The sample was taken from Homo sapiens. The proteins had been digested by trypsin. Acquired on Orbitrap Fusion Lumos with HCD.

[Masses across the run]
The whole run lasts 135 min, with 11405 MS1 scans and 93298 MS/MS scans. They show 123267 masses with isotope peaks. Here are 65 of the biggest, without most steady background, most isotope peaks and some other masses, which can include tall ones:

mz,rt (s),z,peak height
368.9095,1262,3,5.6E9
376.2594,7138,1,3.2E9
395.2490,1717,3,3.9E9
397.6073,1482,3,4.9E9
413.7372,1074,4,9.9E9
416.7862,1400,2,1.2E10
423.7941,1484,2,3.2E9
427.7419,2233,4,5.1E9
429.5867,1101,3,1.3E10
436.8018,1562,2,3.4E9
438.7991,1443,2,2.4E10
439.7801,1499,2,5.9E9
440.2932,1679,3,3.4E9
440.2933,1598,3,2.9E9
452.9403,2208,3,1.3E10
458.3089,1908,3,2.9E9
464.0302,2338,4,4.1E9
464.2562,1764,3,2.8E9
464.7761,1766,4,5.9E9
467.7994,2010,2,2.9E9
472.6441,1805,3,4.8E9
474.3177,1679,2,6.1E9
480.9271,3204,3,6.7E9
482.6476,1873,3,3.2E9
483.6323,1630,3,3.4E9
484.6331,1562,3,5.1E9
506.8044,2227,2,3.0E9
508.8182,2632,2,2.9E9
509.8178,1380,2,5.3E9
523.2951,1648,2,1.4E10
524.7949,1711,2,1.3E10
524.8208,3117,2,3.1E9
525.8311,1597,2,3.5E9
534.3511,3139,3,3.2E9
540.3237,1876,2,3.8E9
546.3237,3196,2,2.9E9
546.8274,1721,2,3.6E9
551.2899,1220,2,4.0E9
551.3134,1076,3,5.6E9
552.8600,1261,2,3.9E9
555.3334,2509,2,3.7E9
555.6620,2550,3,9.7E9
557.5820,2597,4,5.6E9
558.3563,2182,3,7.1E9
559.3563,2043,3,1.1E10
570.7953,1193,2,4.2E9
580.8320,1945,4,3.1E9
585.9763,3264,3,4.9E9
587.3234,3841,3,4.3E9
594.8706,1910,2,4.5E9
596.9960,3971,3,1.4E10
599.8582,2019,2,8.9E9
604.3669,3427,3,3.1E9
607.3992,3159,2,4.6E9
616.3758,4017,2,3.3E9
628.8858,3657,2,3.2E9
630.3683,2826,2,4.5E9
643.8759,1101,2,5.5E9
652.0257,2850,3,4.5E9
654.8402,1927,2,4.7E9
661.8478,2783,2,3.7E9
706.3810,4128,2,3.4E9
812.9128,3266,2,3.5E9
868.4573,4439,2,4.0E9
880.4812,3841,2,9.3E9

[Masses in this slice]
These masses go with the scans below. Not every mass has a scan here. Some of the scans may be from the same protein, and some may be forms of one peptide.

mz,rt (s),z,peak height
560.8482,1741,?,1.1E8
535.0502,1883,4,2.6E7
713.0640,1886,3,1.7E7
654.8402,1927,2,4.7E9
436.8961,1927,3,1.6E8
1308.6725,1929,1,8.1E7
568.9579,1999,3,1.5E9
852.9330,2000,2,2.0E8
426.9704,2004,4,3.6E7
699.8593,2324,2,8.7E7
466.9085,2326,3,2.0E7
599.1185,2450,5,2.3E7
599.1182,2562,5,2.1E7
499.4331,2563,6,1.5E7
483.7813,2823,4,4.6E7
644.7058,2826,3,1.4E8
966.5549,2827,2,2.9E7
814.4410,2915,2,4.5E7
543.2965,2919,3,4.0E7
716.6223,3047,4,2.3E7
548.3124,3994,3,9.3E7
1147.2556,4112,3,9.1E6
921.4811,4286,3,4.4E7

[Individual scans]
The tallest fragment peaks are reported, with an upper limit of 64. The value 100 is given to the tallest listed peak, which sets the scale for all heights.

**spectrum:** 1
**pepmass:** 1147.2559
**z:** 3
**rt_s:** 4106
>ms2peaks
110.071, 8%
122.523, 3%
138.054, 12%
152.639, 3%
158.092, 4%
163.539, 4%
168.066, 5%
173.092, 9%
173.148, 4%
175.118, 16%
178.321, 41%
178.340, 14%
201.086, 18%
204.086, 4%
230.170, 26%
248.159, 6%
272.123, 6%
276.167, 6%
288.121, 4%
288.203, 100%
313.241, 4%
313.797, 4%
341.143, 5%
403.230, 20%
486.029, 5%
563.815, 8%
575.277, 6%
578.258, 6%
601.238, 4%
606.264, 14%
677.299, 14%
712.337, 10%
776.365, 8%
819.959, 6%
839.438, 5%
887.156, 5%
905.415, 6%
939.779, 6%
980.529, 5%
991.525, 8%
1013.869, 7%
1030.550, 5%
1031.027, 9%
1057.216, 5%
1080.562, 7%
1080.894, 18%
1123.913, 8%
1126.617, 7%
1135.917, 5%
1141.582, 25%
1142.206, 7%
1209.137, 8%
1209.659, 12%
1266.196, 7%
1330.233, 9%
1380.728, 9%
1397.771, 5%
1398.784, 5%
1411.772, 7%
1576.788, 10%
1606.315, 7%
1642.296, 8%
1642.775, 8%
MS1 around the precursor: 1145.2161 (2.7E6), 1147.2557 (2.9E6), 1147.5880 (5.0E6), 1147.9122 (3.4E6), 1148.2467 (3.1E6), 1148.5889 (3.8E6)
Possible sequences: {"AEAESMYQIK(+229.16)YEELQSLAGK(+229.16)HGDDLR": "fairly confident, 90%"}
Source protein: Keratin, type II cytoskeletal 8 (KRT8, P05787) (or a close relative)
Assignments:
* 175.118 = y1
* 288.203 = y2
* 403.230 = y3
* 575.277 = y5
* 712.337 = y6
* 1126.617 = y8
* 563.815 = y8++
* 1397.771 = y11
* 819.959 = y13++
* 1080.562 = y24+++
* 201.086 = b2
* 272.123 = b3
* 1576.788 = b24++
* 158.092 = y1-NH3
* 173.092 = a2
* 1141.582 = prec-NH3+++
* 288.121 = internal AES
* 110.071 = immonium H
* 230.170 = cleaved tag
* 1080.894 = y24+++ 13C
* 1398.784 = y11 13C

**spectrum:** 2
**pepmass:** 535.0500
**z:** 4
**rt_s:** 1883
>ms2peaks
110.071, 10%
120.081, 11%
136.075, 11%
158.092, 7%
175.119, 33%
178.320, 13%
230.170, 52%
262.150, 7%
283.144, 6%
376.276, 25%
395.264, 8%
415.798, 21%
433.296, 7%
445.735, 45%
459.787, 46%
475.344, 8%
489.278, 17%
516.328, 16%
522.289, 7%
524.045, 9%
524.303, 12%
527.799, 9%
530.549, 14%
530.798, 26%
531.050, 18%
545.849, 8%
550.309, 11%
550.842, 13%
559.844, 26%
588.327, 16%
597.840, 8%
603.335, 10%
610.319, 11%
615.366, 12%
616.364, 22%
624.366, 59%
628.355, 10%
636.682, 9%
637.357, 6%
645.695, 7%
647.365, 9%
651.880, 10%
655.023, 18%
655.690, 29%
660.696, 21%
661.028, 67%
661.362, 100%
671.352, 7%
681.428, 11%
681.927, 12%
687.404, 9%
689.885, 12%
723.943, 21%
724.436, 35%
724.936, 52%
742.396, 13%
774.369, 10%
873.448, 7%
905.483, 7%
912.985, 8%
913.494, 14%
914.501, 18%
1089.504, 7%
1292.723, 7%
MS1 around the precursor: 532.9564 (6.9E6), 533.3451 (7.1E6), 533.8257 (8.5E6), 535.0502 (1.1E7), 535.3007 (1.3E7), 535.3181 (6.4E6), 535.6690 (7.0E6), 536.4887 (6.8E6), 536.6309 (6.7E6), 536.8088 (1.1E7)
Possible sequences: {"(+229.16)-TK(+229.16)TEISEMNRNISR": "confident, 99%"}
Source protein: Keratin, type II cytoskeletal 8 (KRT8, P05787) (or a close relative)
Assignments:
* 175.119 = y1
* 262.150 = y2
* 489.278 = y4
* 445.735 = y7++
* 610.319 = y10++
* 395.264 = b3++
* 459.787 = b4++
* 516.328 = b5++
* 559.844 = b6++
* 624.366 = b7++
* 689.885 = b8++
* 550.309 = b10+++
* 588.327 = b11+++
* 655.023 = b13+++
* 158.092 = y1-NH3
* 628.355 = y5-NH3
* 742.396 = y6-NH3
* 873.448 = y7-NH3
* 1089.504 = y9-NH3
* 550.842 = b6-H2O++
* 615.366 = b7-H2O++
* 530.549 = prec-H2O++++
* 530.798 = prec-NH3++++
* 230.170 = cleaved tag
* 531.050 = prec-NH3++++ 13C

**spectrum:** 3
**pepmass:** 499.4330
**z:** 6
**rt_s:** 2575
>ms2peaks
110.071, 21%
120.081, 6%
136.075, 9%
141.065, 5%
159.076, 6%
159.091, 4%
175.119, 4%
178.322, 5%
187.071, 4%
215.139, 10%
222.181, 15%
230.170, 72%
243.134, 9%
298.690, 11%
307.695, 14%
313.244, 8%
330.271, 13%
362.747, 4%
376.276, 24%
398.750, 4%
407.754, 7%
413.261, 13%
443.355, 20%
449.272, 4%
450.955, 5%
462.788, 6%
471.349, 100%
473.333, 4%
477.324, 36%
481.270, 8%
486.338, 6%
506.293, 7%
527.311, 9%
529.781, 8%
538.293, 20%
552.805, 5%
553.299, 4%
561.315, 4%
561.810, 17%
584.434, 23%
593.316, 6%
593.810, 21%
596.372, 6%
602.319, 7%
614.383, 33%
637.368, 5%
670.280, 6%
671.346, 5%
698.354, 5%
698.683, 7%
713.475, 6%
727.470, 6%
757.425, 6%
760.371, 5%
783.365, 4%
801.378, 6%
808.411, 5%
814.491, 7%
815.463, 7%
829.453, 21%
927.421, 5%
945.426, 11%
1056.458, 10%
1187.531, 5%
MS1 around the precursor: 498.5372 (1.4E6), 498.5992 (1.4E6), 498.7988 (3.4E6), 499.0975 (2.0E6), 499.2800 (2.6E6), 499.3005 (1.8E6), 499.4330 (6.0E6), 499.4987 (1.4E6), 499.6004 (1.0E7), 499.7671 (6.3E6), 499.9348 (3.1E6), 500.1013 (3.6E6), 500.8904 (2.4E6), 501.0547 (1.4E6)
Possible sequences: {"K(+229.16)LLEGEESRLESGMQNM(+15.99)SIHTK(+229.16)": "fairly confident, 95%"}
Source protein: Keratin, type II cytoskeletal 8 (KRT8, P05787) (or a close relative)
Assignments:
* 376.276 = y1
* 477.324 = y2
* 614.383 = y3
* 307.695 = y3++
* 727.470 = y4
* 814.491 = y5
* 407.754 = y5++
* 481.270 = y6++
* 538.293 = y7++
* 602.319 = y8++
* 698.354 = y16+++
* 760.371 = y18+++
* 471.349 = b2
* 584.434 = b3
* 713.475 = b4
* 757.425 = b11++
* 829.453 = b13++
* 553.299 = b13+++
* 596.372 = y3-H2O
* 298.690 = y3-H2O++
* 398.750 = y5-H2O++
* 449.272 = y6-CH4SO++
* 506.293 = y7-CH4SO++
* 529.781 = y7-NH3++
* 593.316 = y8-H2O++
* 593.810 = y8-NH3++
* 330.271 = a1
* 443.355 = a2
* 159.076 = internal EG-CO
* 187.071 = internal EG
* 215.139 = internal LE-CO
* 243.134 = internal LE
* 110.071 = immonium H
* 230.170 = cleaved tag
* 698.683 = y16+++ 13C

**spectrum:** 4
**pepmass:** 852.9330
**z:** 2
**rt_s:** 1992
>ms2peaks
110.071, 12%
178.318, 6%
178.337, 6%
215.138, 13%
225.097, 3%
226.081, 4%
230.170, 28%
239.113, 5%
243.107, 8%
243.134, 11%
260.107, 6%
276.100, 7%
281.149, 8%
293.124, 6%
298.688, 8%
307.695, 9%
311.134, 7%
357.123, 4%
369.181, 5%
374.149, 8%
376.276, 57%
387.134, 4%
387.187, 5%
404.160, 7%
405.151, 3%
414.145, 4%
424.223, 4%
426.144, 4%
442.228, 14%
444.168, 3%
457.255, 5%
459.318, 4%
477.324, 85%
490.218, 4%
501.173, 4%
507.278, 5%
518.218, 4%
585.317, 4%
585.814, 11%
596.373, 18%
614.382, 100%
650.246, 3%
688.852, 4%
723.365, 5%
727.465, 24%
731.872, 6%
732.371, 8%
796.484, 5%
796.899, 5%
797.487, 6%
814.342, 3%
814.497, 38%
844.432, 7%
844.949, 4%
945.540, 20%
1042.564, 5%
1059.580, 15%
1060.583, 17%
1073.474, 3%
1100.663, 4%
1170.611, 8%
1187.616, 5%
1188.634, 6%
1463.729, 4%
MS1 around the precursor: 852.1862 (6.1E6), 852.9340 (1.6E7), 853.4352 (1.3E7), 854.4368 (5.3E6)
Compared with scan 3, the neutral mass is about 1286.70 Da lighter. Recurring here: that scan's y1, y2, y3, y4 and y5.
Possible sequences: {"LESGMQNMSIHTK(+229.16)": "confident, 99%"}
Source protein: Keratin, type II cytoskeletal 8 (KRT8, P05787) (or a close relative)
Assignments:
* 376.276 = y1
* 477.324 = y2
* 614.382 = y3
* 727.465 = y4
* 814.497 = y5
* 945.540 = y6
* 1059.580 = y7
* 731.872 = y11++
* 243.134 = b2
* 387.187 = b4
* 596.373 = y3-H2O
* 796.484 = y5-H2O
* 1042.564 = y7-NH3
* 1170.611 = y8-NH3
* 585.317 = y8-H2O++
* 585.814 = y8-NH3++
* 369.181 = b4-H2O
* 1073.474 = b10-H2O
* 215.138 = a2
* 239.113 = internal HT
* 243.107 = internal QN
* 260.107 = internal MQ
* 276.100 = internal SGM
* 374.149 = internal MQN
* 404.160 = internal SGMQ
* 110.071 = immonium H
* 230.170 = cleaved tag
* 732.371 = y11++ 13C
* 1060.583 = y7 13C

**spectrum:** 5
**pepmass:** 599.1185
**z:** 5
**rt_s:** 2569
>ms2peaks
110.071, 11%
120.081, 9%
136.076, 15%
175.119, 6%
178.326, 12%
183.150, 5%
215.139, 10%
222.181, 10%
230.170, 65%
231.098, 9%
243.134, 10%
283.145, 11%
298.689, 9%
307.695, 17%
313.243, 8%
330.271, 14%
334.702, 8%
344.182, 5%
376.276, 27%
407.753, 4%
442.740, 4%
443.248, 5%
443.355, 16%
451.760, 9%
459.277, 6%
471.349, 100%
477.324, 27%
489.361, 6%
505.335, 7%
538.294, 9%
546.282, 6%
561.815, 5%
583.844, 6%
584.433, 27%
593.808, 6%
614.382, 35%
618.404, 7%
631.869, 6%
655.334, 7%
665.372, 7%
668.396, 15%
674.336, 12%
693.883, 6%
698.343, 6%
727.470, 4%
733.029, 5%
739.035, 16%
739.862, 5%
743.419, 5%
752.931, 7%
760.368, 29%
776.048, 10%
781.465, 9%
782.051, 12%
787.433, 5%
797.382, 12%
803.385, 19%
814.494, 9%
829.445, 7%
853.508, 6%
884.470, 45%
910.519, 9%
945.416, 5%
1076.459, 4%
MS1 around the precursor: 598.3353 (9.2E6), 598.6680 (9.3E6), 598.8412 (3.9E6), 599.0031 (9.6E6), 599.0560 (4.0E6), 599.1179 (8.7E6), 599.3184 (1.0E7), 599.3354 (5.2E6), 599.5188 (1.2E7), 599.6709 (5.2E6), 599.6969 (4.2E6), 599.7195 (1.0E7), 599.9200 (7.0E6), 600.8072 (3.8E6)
The same neutral mass as scan 3, at another charge and at about the same time. Recurring here: scan 3's y3, y3++, y4, y5, y5++, y7++, y16+++ and y18+++.
Possible sequences: {"K(+229.16)LLEGEESRLESGMQNM(+15.99)SIHTK(+229.16)": "leaning, 80%", "K(+229.16)LLEGEESRLESGM(+15.99)QNMSIHTK(+229.16)": "doubtful, 15%"}
Too few site-determining ions to place the modification firmly.
Source protein: Keratin, type II cytoskeletal 8 (KRT8, P05787) (or a close relative)
Assignments (top candidate):
* 376.276 = y1
* 477.324 = y2
* 614.382 = y3
* 307.695 = y3++
* 727.470 = y4
* 814.494 = y5
* 407.753 = y5++
* 538.294 = y7++
* 739.862 = y11++
* 655.334 = y15+++
* 698.343 = y16+++
* 760.368 = y18+++
* 803.385 = y19+++
* 471.349 = b2
* 584.433 = b3
* 829.445 = b13++
* 298.689 = y3-H2O++
* 593.808 = y8-NH3++
* 330.271 = a1
* 443.355 = a2
* 215.139 = internal LE-CO
* 243.134 = internal LE
* 110.071 = immonium H
* 230.170 = cleaved tag

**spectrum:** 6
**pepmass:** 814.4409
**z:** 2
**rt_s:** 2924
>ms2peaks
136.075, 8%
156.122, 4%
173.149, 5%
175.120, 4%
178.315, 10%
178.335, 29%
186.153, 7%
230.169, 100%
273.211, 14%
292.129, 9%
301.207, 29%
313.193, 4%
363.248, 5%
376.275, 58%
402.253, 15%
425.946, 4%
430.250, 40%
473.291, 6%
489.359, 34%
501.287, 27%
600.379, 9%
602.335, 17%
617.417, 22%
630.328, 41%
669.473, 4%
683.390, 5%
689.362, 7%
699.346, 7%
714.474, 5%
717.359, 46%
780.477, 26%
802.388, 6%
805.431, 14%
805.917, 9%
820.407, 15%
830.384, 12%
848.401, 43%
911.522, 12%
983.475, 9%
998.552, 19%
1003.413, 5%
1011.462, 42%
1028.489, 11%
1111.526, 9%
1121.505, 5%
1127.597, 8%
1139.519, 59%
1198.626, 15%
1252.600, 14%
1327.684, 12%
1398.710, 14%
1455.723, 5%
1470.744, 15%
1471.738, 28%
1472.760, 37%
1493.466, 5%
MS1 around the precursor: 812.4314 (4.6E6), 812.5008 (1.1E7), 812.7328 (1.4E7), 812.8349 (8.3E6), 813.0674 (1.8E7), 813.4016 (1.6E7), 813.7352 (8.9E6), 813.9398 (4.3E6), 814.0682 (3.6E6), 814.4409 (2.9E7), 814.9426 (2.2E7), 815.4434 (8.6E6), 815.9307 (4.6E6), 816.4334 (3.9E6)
Possible sequences: {"(+229.16)-AEAESMYQIK(+229.16)": "confident, 99%"}
Source protein: Keratin, type II cytoskeletal 8 (KRT8, P05787) (or a close relative)
Assignments:
* 376.275 = y1
* 489.359 = y2
* 617.417 = y3
* 780.477 = y4
* 911.522 = y5
* 998.552 = y6
* 1127.597 = y7
* 1198.626 = y8
* 1327.684 = y9
* 301.207 = b1
* 430.250 = b2
* 501.287 = b3
* 630.328 = b4
* 717.359 = b5
* 848.401 = b6
* 1011.462 = b7
* 1139.519 = b8
* 1252.600 = b9
* 699.346 = b5-H2O
* 830.384 = b6-H2O
* 1121.505 = b8-H2O
* 273.211 = a1
* 402.253 = a2
* 473.291 = a3
* 602.335 = a4
* 689.362 = a5
* 820.407 = a6
* 983.475 = a7
* 1111.526 = a8
* 805.431 = prec-H2O++
* 292.129 = internal YQ
* 136.075 = immonium Y
* 230.169 = cleaved tag

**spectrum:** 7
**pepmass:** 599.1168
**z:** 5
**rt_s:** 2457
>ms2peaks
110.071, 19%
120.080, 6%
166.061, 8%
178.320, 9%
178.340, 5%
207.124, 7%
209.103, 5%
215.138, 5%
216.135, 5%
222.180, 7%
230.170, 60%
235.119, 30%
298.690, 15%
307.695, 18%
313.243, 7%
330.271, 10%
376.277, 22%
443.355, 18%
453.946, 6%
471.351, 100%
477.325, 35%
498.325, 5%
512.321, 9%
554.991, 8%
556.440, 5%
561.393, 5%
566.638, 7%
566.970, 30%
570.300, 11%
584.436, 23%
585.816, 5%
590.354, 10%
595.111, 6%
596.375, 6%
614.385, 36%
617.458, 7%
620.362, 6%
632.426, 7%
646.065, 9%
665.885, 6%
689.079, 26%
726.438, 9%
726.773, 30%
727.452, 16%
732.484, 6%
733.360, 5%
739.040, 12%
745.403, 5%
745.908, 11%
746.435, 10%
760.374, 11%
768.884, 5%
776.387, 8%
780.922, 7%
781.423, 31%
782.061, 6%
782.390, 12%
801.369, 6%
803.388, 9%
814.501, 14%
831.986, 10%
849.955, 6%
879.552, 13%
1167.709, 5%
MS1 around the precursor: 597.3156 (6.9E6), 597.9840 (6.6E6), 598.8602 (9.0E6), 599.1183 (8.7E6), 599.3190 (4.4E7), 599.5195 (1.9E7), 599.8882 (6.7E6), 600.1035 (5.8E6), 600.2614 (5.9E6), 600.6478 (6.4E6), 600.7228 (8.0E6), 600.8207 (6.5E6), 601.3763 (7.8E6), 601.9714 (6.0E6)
Possible sequences: {"K(+229.16)LLEGEESRLESGM(+15.99)QNMSIHTK(+229.16)": "tentative, 45%", "K(+229.16)LLEGEESRLESGMQNM(+15.99)SIHTK(+229.16)": "tentative, 40%"}
Too few site-determining ions to place the modification firmly.
Source protein: Keratin, type II cytoskeletal 8 (KRT8, P05787) (or a close relative)
Assignments (top candidate):
* 376.277 = y1
* 477.325 = y2
* 614.385 = y3
* 307.695 = y3++
* 814.501 = y5
* 760.374 = y18+++
* 803.388 = y19+++
* 471.351 = b2
* 584.436 = b3
* 596.375 = y3-H2O
* 298.690 = y3-H2O++
* 585.816 = y8-NH3++
* 330.271 = a1
* 443.355 = a2
* 556.440 = a3
* 110.071 = immonium H
* 230.170 = cleaved tag

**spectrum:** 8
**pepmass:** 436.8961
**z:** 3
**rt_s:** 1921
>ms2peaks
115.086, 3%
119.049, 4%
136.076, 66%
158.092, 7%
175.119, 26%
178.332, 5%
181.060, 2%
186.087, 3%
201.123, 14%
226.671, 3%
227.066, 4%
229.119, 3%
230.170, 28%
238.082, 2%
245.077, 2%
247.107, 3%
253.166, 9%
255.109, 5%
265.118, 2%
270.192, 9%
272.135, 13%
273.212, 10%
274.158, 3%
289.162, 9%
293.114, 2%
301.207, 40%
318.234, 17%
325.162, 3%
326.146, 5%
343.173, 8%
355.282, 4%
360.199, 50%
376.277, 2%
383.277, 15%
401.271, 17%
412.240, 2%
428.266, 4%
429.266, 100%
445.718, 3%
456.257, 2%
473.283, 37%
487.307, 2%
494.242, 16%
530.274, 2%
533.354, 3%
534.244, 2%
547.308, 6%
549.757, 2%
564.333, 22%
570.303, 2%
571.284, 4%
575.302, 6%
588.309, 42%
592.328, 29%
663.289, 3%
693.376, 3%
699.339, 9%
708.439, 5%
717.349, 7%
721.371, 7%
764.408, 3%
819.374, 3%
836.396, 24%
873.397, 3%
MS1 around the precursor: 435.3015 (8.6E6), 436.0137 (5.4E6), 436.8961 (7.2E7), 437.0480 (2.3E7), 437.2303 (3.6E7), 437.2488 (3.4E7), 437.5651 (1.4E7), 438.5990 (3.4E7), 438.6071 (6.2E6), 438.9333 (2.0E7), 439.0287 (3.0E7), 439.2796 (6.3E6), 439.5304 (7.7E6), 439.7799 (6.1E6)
Possible sequences: {"(+229.16)-AQYEDIANR": "confident, 99%"}
Source protein: Keratin, type II cytoskeletal 8 (KRT8, P05787) (or a close relative)
Assignments:
* 175.119 = y1
* 289.162 = y2
* 360.199 = y3
* 473.283 = y4
* 588.309 = y5
* 717.349 = y6
* 301.207 = b1
* 429.266 = b2
* 592.328 = b3
* 721.371 = b4
* 836.396 = b5
* 158.092 = y1-NH3
* 272.135 = y2-NH3
* 343.173 = y3-NH3
* 456.257 = y4-NH3
* 570.303 = y5-H2O
* 571.284 = y5-NH3
* 699.339 = y6-H2O
* 412.240 = b2-NH3
* 575.302 = b3-NH3
* 819.374 = b5-NH3
* 273.212 = a1
* 401.271 = a2
* 564.333 = a3
* 693.376 = a4
* 186.087 = internal AN
* 201.123 = internal DI-CO
* 227.066 = internal ED-H2O
* 229.119 = internal DI
* 245.077 = internal ED
* 265.118 = internal YE-CO
* 293.114 = internal YE
* 136.076 = immonium Y
* 230.170 = cleaved tag

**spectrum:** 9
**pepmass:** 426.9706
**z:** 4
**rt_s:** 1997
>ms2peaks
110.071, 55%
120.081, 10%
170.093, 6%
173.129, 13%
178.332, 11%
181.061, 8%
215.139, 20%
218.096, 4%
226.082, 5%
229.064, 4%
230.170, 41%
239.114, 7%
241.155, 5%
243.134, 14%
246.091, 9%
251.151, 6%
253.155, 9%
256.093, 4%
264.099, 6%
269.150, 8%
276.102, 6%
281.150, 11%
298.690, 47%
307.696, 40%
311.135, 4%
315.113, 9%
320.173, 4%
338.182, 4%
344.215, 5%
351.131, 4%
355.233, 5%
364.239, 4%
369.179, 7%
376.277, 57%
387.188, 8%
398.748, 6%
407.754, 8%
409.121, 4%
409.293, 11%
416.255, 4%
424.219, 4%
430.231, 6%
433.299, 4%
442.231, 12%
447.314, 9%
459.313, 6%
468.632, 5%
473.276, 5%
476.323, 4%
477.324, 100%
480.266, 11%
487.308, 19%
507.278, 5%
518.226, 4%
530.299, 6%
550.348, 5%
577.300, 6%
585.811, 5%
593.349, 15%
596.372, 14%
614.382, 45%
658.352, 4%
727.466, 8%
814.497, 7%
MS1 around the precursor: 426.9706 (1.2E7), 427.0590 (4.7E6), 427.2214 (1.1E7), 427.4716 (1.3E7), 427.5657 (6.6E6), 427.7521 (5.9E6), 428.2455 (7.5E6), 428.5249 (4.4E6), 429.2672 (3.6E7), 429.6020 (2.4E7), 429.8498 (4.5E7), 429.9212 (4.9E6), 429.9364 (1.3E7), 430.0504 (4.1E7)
The same neutral mass as scan 4, in a different charge state and at about the same time. The peaks in common include that scan's b2, b4, y1, y2, y3, y4 and y5.
Possible sequences: {"LESGMQNMSIHTK(+229.16)": "confident, 99%"}
Source protein: Keratin, type II cytoskeletal 8 (KRT8, P05787) (or a close relative)
Assignments:
* 376.277 = y1
* 477.324 = y2
* 614.382 = y3
* 307.696 = y3++
* 727.466 = y4
* 364.239 = y4++
* 814.497 = y5
* 407.754 = y5++
* 473.276 = y6++
* 530.299 = y7++
* 243.134 = b2
* 387.188 = b4
* 518.226 = b5
* 459.313 = y2-H2O
* 596.372 = y3-H2O
* 298.690 = y3-H2O++
* 355.233 = y4-H2O++
* 398.748 = y5-H2O++
* 585.811 = y8-NH3++
* 369.179 = b4-H2O
* 215.139 = a2
* 218.096 = internal NM-CO
* 239.114 = internal HT
* 246.091 = internal NM
* 251.151 = internal IH
* 276.102 = internal SGM
* 320.173 = internal SIH-H2O
* 338.182 = internal SIH
* 110.071 = immonium H
* 230.170 = cleaved tag

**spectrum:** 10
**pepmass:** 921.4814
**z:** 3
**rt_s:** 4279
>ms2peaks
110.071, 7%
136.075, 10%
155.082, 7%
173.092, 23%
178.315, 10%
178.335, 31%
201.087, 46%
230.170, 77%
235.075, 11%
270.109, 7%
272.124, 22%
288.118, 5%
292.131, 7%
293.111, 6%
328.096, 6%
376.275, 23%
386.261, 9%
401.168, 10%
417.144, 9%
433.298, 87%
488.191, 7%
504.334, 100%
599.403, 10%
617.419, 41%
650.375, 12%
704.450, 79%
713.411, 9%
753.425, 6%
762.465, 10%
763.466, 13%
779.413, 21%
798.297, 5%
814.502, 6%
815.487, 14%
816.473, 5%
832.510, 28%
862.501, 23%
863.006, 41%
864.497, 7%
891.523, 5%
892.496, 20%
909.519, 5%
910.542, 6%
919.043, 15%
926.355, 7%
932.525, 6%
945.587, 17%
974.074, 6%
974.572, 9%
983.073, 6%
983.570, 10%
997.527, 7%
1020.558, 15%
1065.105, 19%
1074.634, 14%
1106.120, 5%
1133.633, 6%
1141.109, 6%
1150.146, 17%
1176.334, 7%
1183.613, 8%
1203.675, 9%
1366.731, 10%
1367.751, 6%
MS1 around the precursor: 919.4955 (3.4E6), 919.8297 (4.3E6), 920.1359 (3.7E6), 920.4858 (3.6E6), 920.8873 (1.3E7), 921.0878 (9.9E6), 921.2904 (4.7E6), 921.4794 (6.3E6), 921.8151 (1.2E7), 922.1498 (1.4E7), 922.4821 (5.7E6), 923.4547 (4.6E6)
Possible sequences: {"AEAESM(+15.99)YQIK(+229.16)YEELQSLAGK(+229.16)": "confident, 99%"}
Source protein: Keratin, type II cytoskeletal 8 (KRT8, P05787) (or a close relative)
Assignments:
* 376.275 = y1
* 433.298 = y2
* 504.334 = y3
* 617.419 = y4
* 704.450 = y5
* 832.510 = y6
* 945.587 = y7
* 1074.634 = y8
* 1203.675 = y9
* 1366.731 = y10
* 862.501 = y11++
* 919.043 = y12++
* 983.073 = y13++
* 201.087 = b2
* 272.124 = b3
* 401.168 = b4
* 798.297 = b7
* 926.355 = b8
* 599.403 = y4-H2O
* 814.502 = y6-H2O
* 815.487 = y6-NH3
* 974.074 = y13-H2O++
* 173.092 = a2
* 235.075 = internal SM(+15.99)
* 270.109 = internal AES-H2O
* 288.118 = internal AES
* 292.131 = internal YQ
* 293.111 = internal YE
* 650.375 = internal K(+229.16)YE
* 762.465 = internal YQIK(+229.16)
* 779.413 = internal K(+229.16)YEE
* 136.075 = immonium Y
* 230.170 = cleaved tag
* 863.006 = y11++ 13C
* 974.572 = y13-H2O++ 13C
* 983.570 = y13++ 13C

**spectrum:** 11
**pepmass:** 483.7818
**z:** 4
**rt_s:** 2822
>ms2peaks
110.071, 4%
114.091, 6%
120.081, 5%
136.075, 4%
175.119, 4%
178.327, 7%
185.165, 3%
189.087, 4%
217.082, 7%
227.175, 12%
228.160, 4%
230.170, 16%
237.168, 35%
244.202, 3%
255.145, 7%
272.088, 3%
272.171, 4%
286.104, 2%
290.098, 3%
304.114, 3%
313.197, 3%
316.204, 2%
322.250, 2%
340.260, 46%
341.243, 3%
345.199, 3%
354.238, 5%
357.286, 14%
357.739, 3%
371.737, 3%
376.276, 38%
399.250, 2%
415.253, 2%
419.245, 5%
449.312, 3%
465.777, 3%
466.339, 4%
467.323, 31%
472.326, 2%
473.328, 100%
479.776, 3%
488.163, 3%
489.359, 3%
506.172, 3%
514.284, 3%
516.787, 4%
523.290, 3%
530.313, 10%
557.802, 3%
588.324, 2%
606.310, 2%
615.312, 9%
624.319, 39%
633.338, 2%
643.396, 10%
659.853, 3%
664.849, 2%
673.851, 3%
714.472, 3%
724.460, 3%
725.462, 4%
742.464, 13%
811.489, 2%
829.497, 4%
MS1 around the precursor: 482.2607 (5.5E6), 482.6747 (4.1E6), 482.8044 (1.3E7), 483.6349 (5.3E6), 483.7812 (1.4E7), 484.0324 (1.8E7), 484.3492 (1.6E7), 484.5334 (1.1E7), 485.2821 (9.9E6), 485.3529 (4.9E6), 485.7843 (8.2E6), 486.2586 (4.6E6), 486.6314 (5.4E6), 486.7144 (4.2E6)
Possible sequences: {"DGK(+229.16)LVSESSDVLPK(+229.16)": "confident, 99%"}
Source protein: Keratin, type II cytoskeletal 8 (KRT8, P05787) (or a close relative)
Assignments:
* 376.276 = y1
* 473.328 = y2
* 237.168 = y2++
* 530.313 = b3
* 643.396 = b4
* 742.464 = b5
* 371.737 = b5++
* 829.497 = b6
* 415.253 = b6++
* 479.776 = b7++
* 523.290 = b8++
* 624.319 = b10++
* 673.851 = b11++
* 313.197 = b4-H2O++
* 724.460 = b5-H2O
* 811.489 = b6-H2O
* 514.284 = b8-H2O++
* 557.802 = b9-H2O++
* 615.312 = b10-H2O++
* 664.849 = b11-H2O++
* 714.472 = a5
* 189.087 = internal SE-CO
* 217.082 = internal SE
* 272.088 = internal SSD-H2O
* 286.104 = internal SES-H2O
* 290.098 = internal SSD
* 304.114 = internal SES
* 230.170 = cleaved tag

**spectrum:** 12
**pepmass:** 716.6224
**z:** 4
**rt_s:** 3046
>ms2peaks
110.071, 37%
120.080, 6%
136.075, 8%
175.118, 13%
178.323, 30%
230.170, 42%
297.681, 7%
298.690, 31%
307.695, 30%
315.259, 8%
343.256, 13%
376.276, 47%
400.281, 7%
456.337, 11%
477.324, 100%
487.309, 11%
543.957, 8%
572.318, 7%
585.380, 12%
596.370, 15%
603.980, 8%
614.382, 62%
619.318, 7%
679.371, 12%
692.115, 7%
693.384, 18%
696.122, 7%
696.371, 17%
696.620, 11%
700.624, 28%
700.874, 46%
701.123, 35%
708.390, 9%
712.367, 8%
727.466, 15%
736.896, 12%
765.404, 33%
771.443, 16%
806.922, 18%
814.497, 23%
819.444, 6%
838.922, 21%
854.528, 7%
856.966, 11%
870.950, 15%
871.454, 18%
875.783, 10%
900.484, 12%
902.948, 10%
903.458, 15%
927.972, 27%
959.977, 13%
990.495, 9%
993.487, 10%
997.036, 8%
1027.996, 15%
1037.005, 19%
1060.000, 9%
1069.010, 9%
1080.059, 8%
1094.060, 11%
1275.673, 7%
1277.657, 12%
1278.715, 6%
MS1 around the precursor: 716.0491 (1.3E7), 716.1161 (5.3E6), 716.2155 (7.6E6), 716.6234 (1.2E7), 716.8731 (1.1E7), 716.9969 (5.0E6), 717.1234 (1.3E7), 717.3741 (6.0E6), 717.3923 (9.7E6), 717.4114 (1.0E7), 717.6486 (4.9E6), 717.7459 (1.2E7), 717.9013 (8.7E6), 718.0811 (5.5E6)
Compared with scan 3, the neutral mass is about 128.09 Da lighter. The peaks in common include scan 3's y1, y2, y3, y3++, y4 and y5. Shifted by that mass, divided by the ion's charge: that scan's b2 to 343.256 (b1 here), b3 to 456.337 (b2 here), b4 to 585.380 (b3 here), b11++ to 693.384 (b10++ here), b13++ to 765.404 (b12++ here).
Possible sequences: {"(+229.16)-LLEGEESRLESGM(+15.99)QNMSIHTK(+229.16)": "confident, 99%"}
Source protein: Keratin, type II cytoskeletal 8 (KRT8, P05787) (or a close relative)
Assignments:
* 376.276 = y1
* 477.324 = y2
* 614.382 = y3
* 307.695 = y3++
* 727.466 = y4
* 814.497 = y5
* 343.256 = b1
* 456.337 = b2
* 585.380 = b3
* 771.443 = b5
* 900.484 = b6
* 572.318 = b8++
* 693.384 = b10++
* 736.896 = b11++
* 765.404 = b12++
* 838.922 = b13++
* 902.948 = b14++
* 959.977 = b15++
* 1069.010 = b17++
* 596.370 = y3-H2O
* 298.690 = y3-H2O++
* 1060.000 = b17-H2O++
* 315.259 = a1
* 700.624 = prec-CH4SO++++
* 712.367 = prec-NH3++++
* 110.071 = immonium H
* 230.170 = cleaved tag
* 700.874 = prec-CH4SO++++ 13C
* 701.123 = prec-CH4SO++++ 13C2
* 903.458 = b14++ 13C

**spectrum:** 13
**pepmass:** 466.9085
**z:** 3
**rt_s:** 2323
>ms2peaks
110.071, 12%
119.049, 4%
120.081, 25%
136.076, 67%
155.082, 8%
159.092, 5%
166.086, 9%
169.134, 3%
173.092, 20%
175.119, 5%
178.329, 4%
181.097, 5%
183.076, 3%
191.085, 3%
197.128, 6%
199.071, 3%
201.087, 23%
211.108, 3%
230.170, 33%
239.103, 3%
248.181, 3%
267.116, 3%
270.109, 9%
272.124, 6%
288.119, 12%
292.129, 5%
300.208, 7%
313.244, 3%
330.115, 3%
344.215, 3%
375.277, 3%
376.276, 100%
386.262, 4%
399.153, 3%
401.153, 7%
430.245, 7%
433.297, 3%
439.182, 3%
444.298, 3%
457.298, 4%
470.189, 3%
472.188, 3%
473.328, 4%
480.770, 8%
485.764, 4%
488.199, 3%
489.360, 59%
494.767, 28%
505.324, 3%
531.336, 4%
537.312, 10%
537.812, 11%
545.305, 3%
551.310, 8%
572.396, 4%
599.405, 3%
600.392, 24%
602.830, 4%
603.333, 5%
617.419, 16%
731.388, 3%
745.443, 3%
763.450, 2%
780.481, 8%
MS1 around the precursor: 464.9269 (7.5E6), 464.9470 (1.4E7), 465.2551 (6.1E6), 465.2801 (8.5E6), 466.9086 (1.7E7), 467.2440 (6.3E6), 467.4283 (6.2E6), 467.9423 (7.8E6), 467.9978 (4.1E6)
Against scan 6, this peptide measures about 229.16 Da lighter. Recurring here: that scan's y1, y2, y3 and y4. Shifted by that mass: that scan's b2 to 201.087, b3 to 272.124, b5 to 488.199.
Possible sequences: {"AEAESMYQIK(+229.16)": "confident, 99%"}
Source protein: Keratin, type II cytoskeletal 8 (KRT8, P05787) (or a close relative)
Assignments:
* 376.276 = y1
* 489.360 = y2
* 617.419 = y3
* 780.481 = y4
* 201.087 = b2
* 272.124 = b3
* 488.199 = b5
* 599.405 = y3-H2O
* 600.392 = y3-NH3
* 763.450 = y4-NH3
* 183.076 = b2-H2O
* 470.189 = b5-H2O
* 173.092 = a2
* 270.109 = internal AES-H2O
* 288.119 = internal AES
* 292.129 = internal YQ
* 136.076 = immonium Y
* 230.170 = cleaved tag

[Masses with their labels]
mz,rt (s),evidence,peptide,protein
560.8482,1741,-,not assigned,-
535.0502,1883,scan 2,(+229.16)-TK(+229.16)TEISEMNRNISR,KRT8 (or a close relative)
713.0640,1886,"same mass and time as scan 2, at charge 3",(+229.16)-TK(+229.16)TEISEMNRNISR,KRT8 (or a close relative)
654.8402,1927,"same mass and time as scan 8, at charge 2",(+229.16)-AQYEDIANR,KRT8 (or a close relative)
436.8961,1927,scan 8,(+229.16)-AQYEDIANR,KRT8 (or a close relative)
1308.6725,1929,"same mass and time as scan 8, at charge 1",(+229.16)-AQYEDIANR,KRT8 (or a close relative)
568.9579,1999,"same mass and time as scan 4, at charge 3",LESGMQNMSIHTK(+229.16),KRT8 (or a close relative)
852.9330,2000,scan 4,LESGMQNMSIHTK(+229.16),KRT8 (or a close relative)
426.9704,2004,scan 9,LESGMQNMSIHTK(+229.16),KRT8 (or a close relative)
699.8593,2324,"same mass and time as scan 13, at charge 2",AEAESMYQIK(+229.16),KRT8 (or a close relative)
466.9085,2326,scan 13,AEAESMYQIK(+229.16),KRT8 (or a close relative)
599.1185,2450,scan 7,K(+229.16)LLEGEESRLESGM(+15.99)QNMSIHTK(+229.16) (site uncertain),KRT8 (or a close relative)
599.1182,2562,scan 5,K(+229.16)LLEGEESRLESGMQNM(+15.99)SIHTK(+229.16) (site uncertain),KRT8 (or a close relative)
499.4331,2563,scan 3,K(+229.16)LLEGEESRLESGMQNM(+15.99)SIHTK(+229.16),KRT8 (or a close relative)
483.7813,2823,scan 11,DGK(+229.16)LVSESSDVLPK(+229.16),KRT8 (or a close relative)
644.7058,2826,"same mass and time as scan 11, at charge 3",DGK(+229.16)LVSESSDVLPK(+229.16),KRT8 (or a close relative)
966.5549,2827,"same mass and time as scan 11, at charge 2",DGK(+229.16)LVSESSDVLPK(+229.16),KRT8 (or a close relative)
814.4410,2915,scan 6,(+229.16)-AEAESMYQIK(+229.16),KRT8 (or a close relative)
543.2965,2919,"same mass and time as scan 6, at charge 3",(+229.16)-AEAESMYQIK(+229.16),KRT8 (or a close relative)
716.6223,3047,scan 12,(+229.16)-LLEGEESRLESGM(+15.99)QNMSIHTK(+229.16),KRT8 (or a close relative)
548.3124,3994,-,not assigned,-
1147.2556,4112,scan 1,AEAESMYQIK(+229.16)YEELQSLAGK(+229.16)HGDDLR,KRT8 (or a close relative)
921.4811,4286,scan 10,AEAESM(+15.99)YQIK(+229.16)YEELQSLAGK(+229.16),KRT8 (or a close relative)

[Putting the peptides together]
- Scans 1, 2, 3, 4, 5, 6, 7, 8, 9, 10, 11, 12 and 13: 9 peptides of Keratin, type II cytoskeletal 8 (KRT8, P05787). These scans cover residues 265-273, 276-301, 303-316, 393-414 and 470-483 of its 483 residues. 1 of the peptides could also come from a close relative.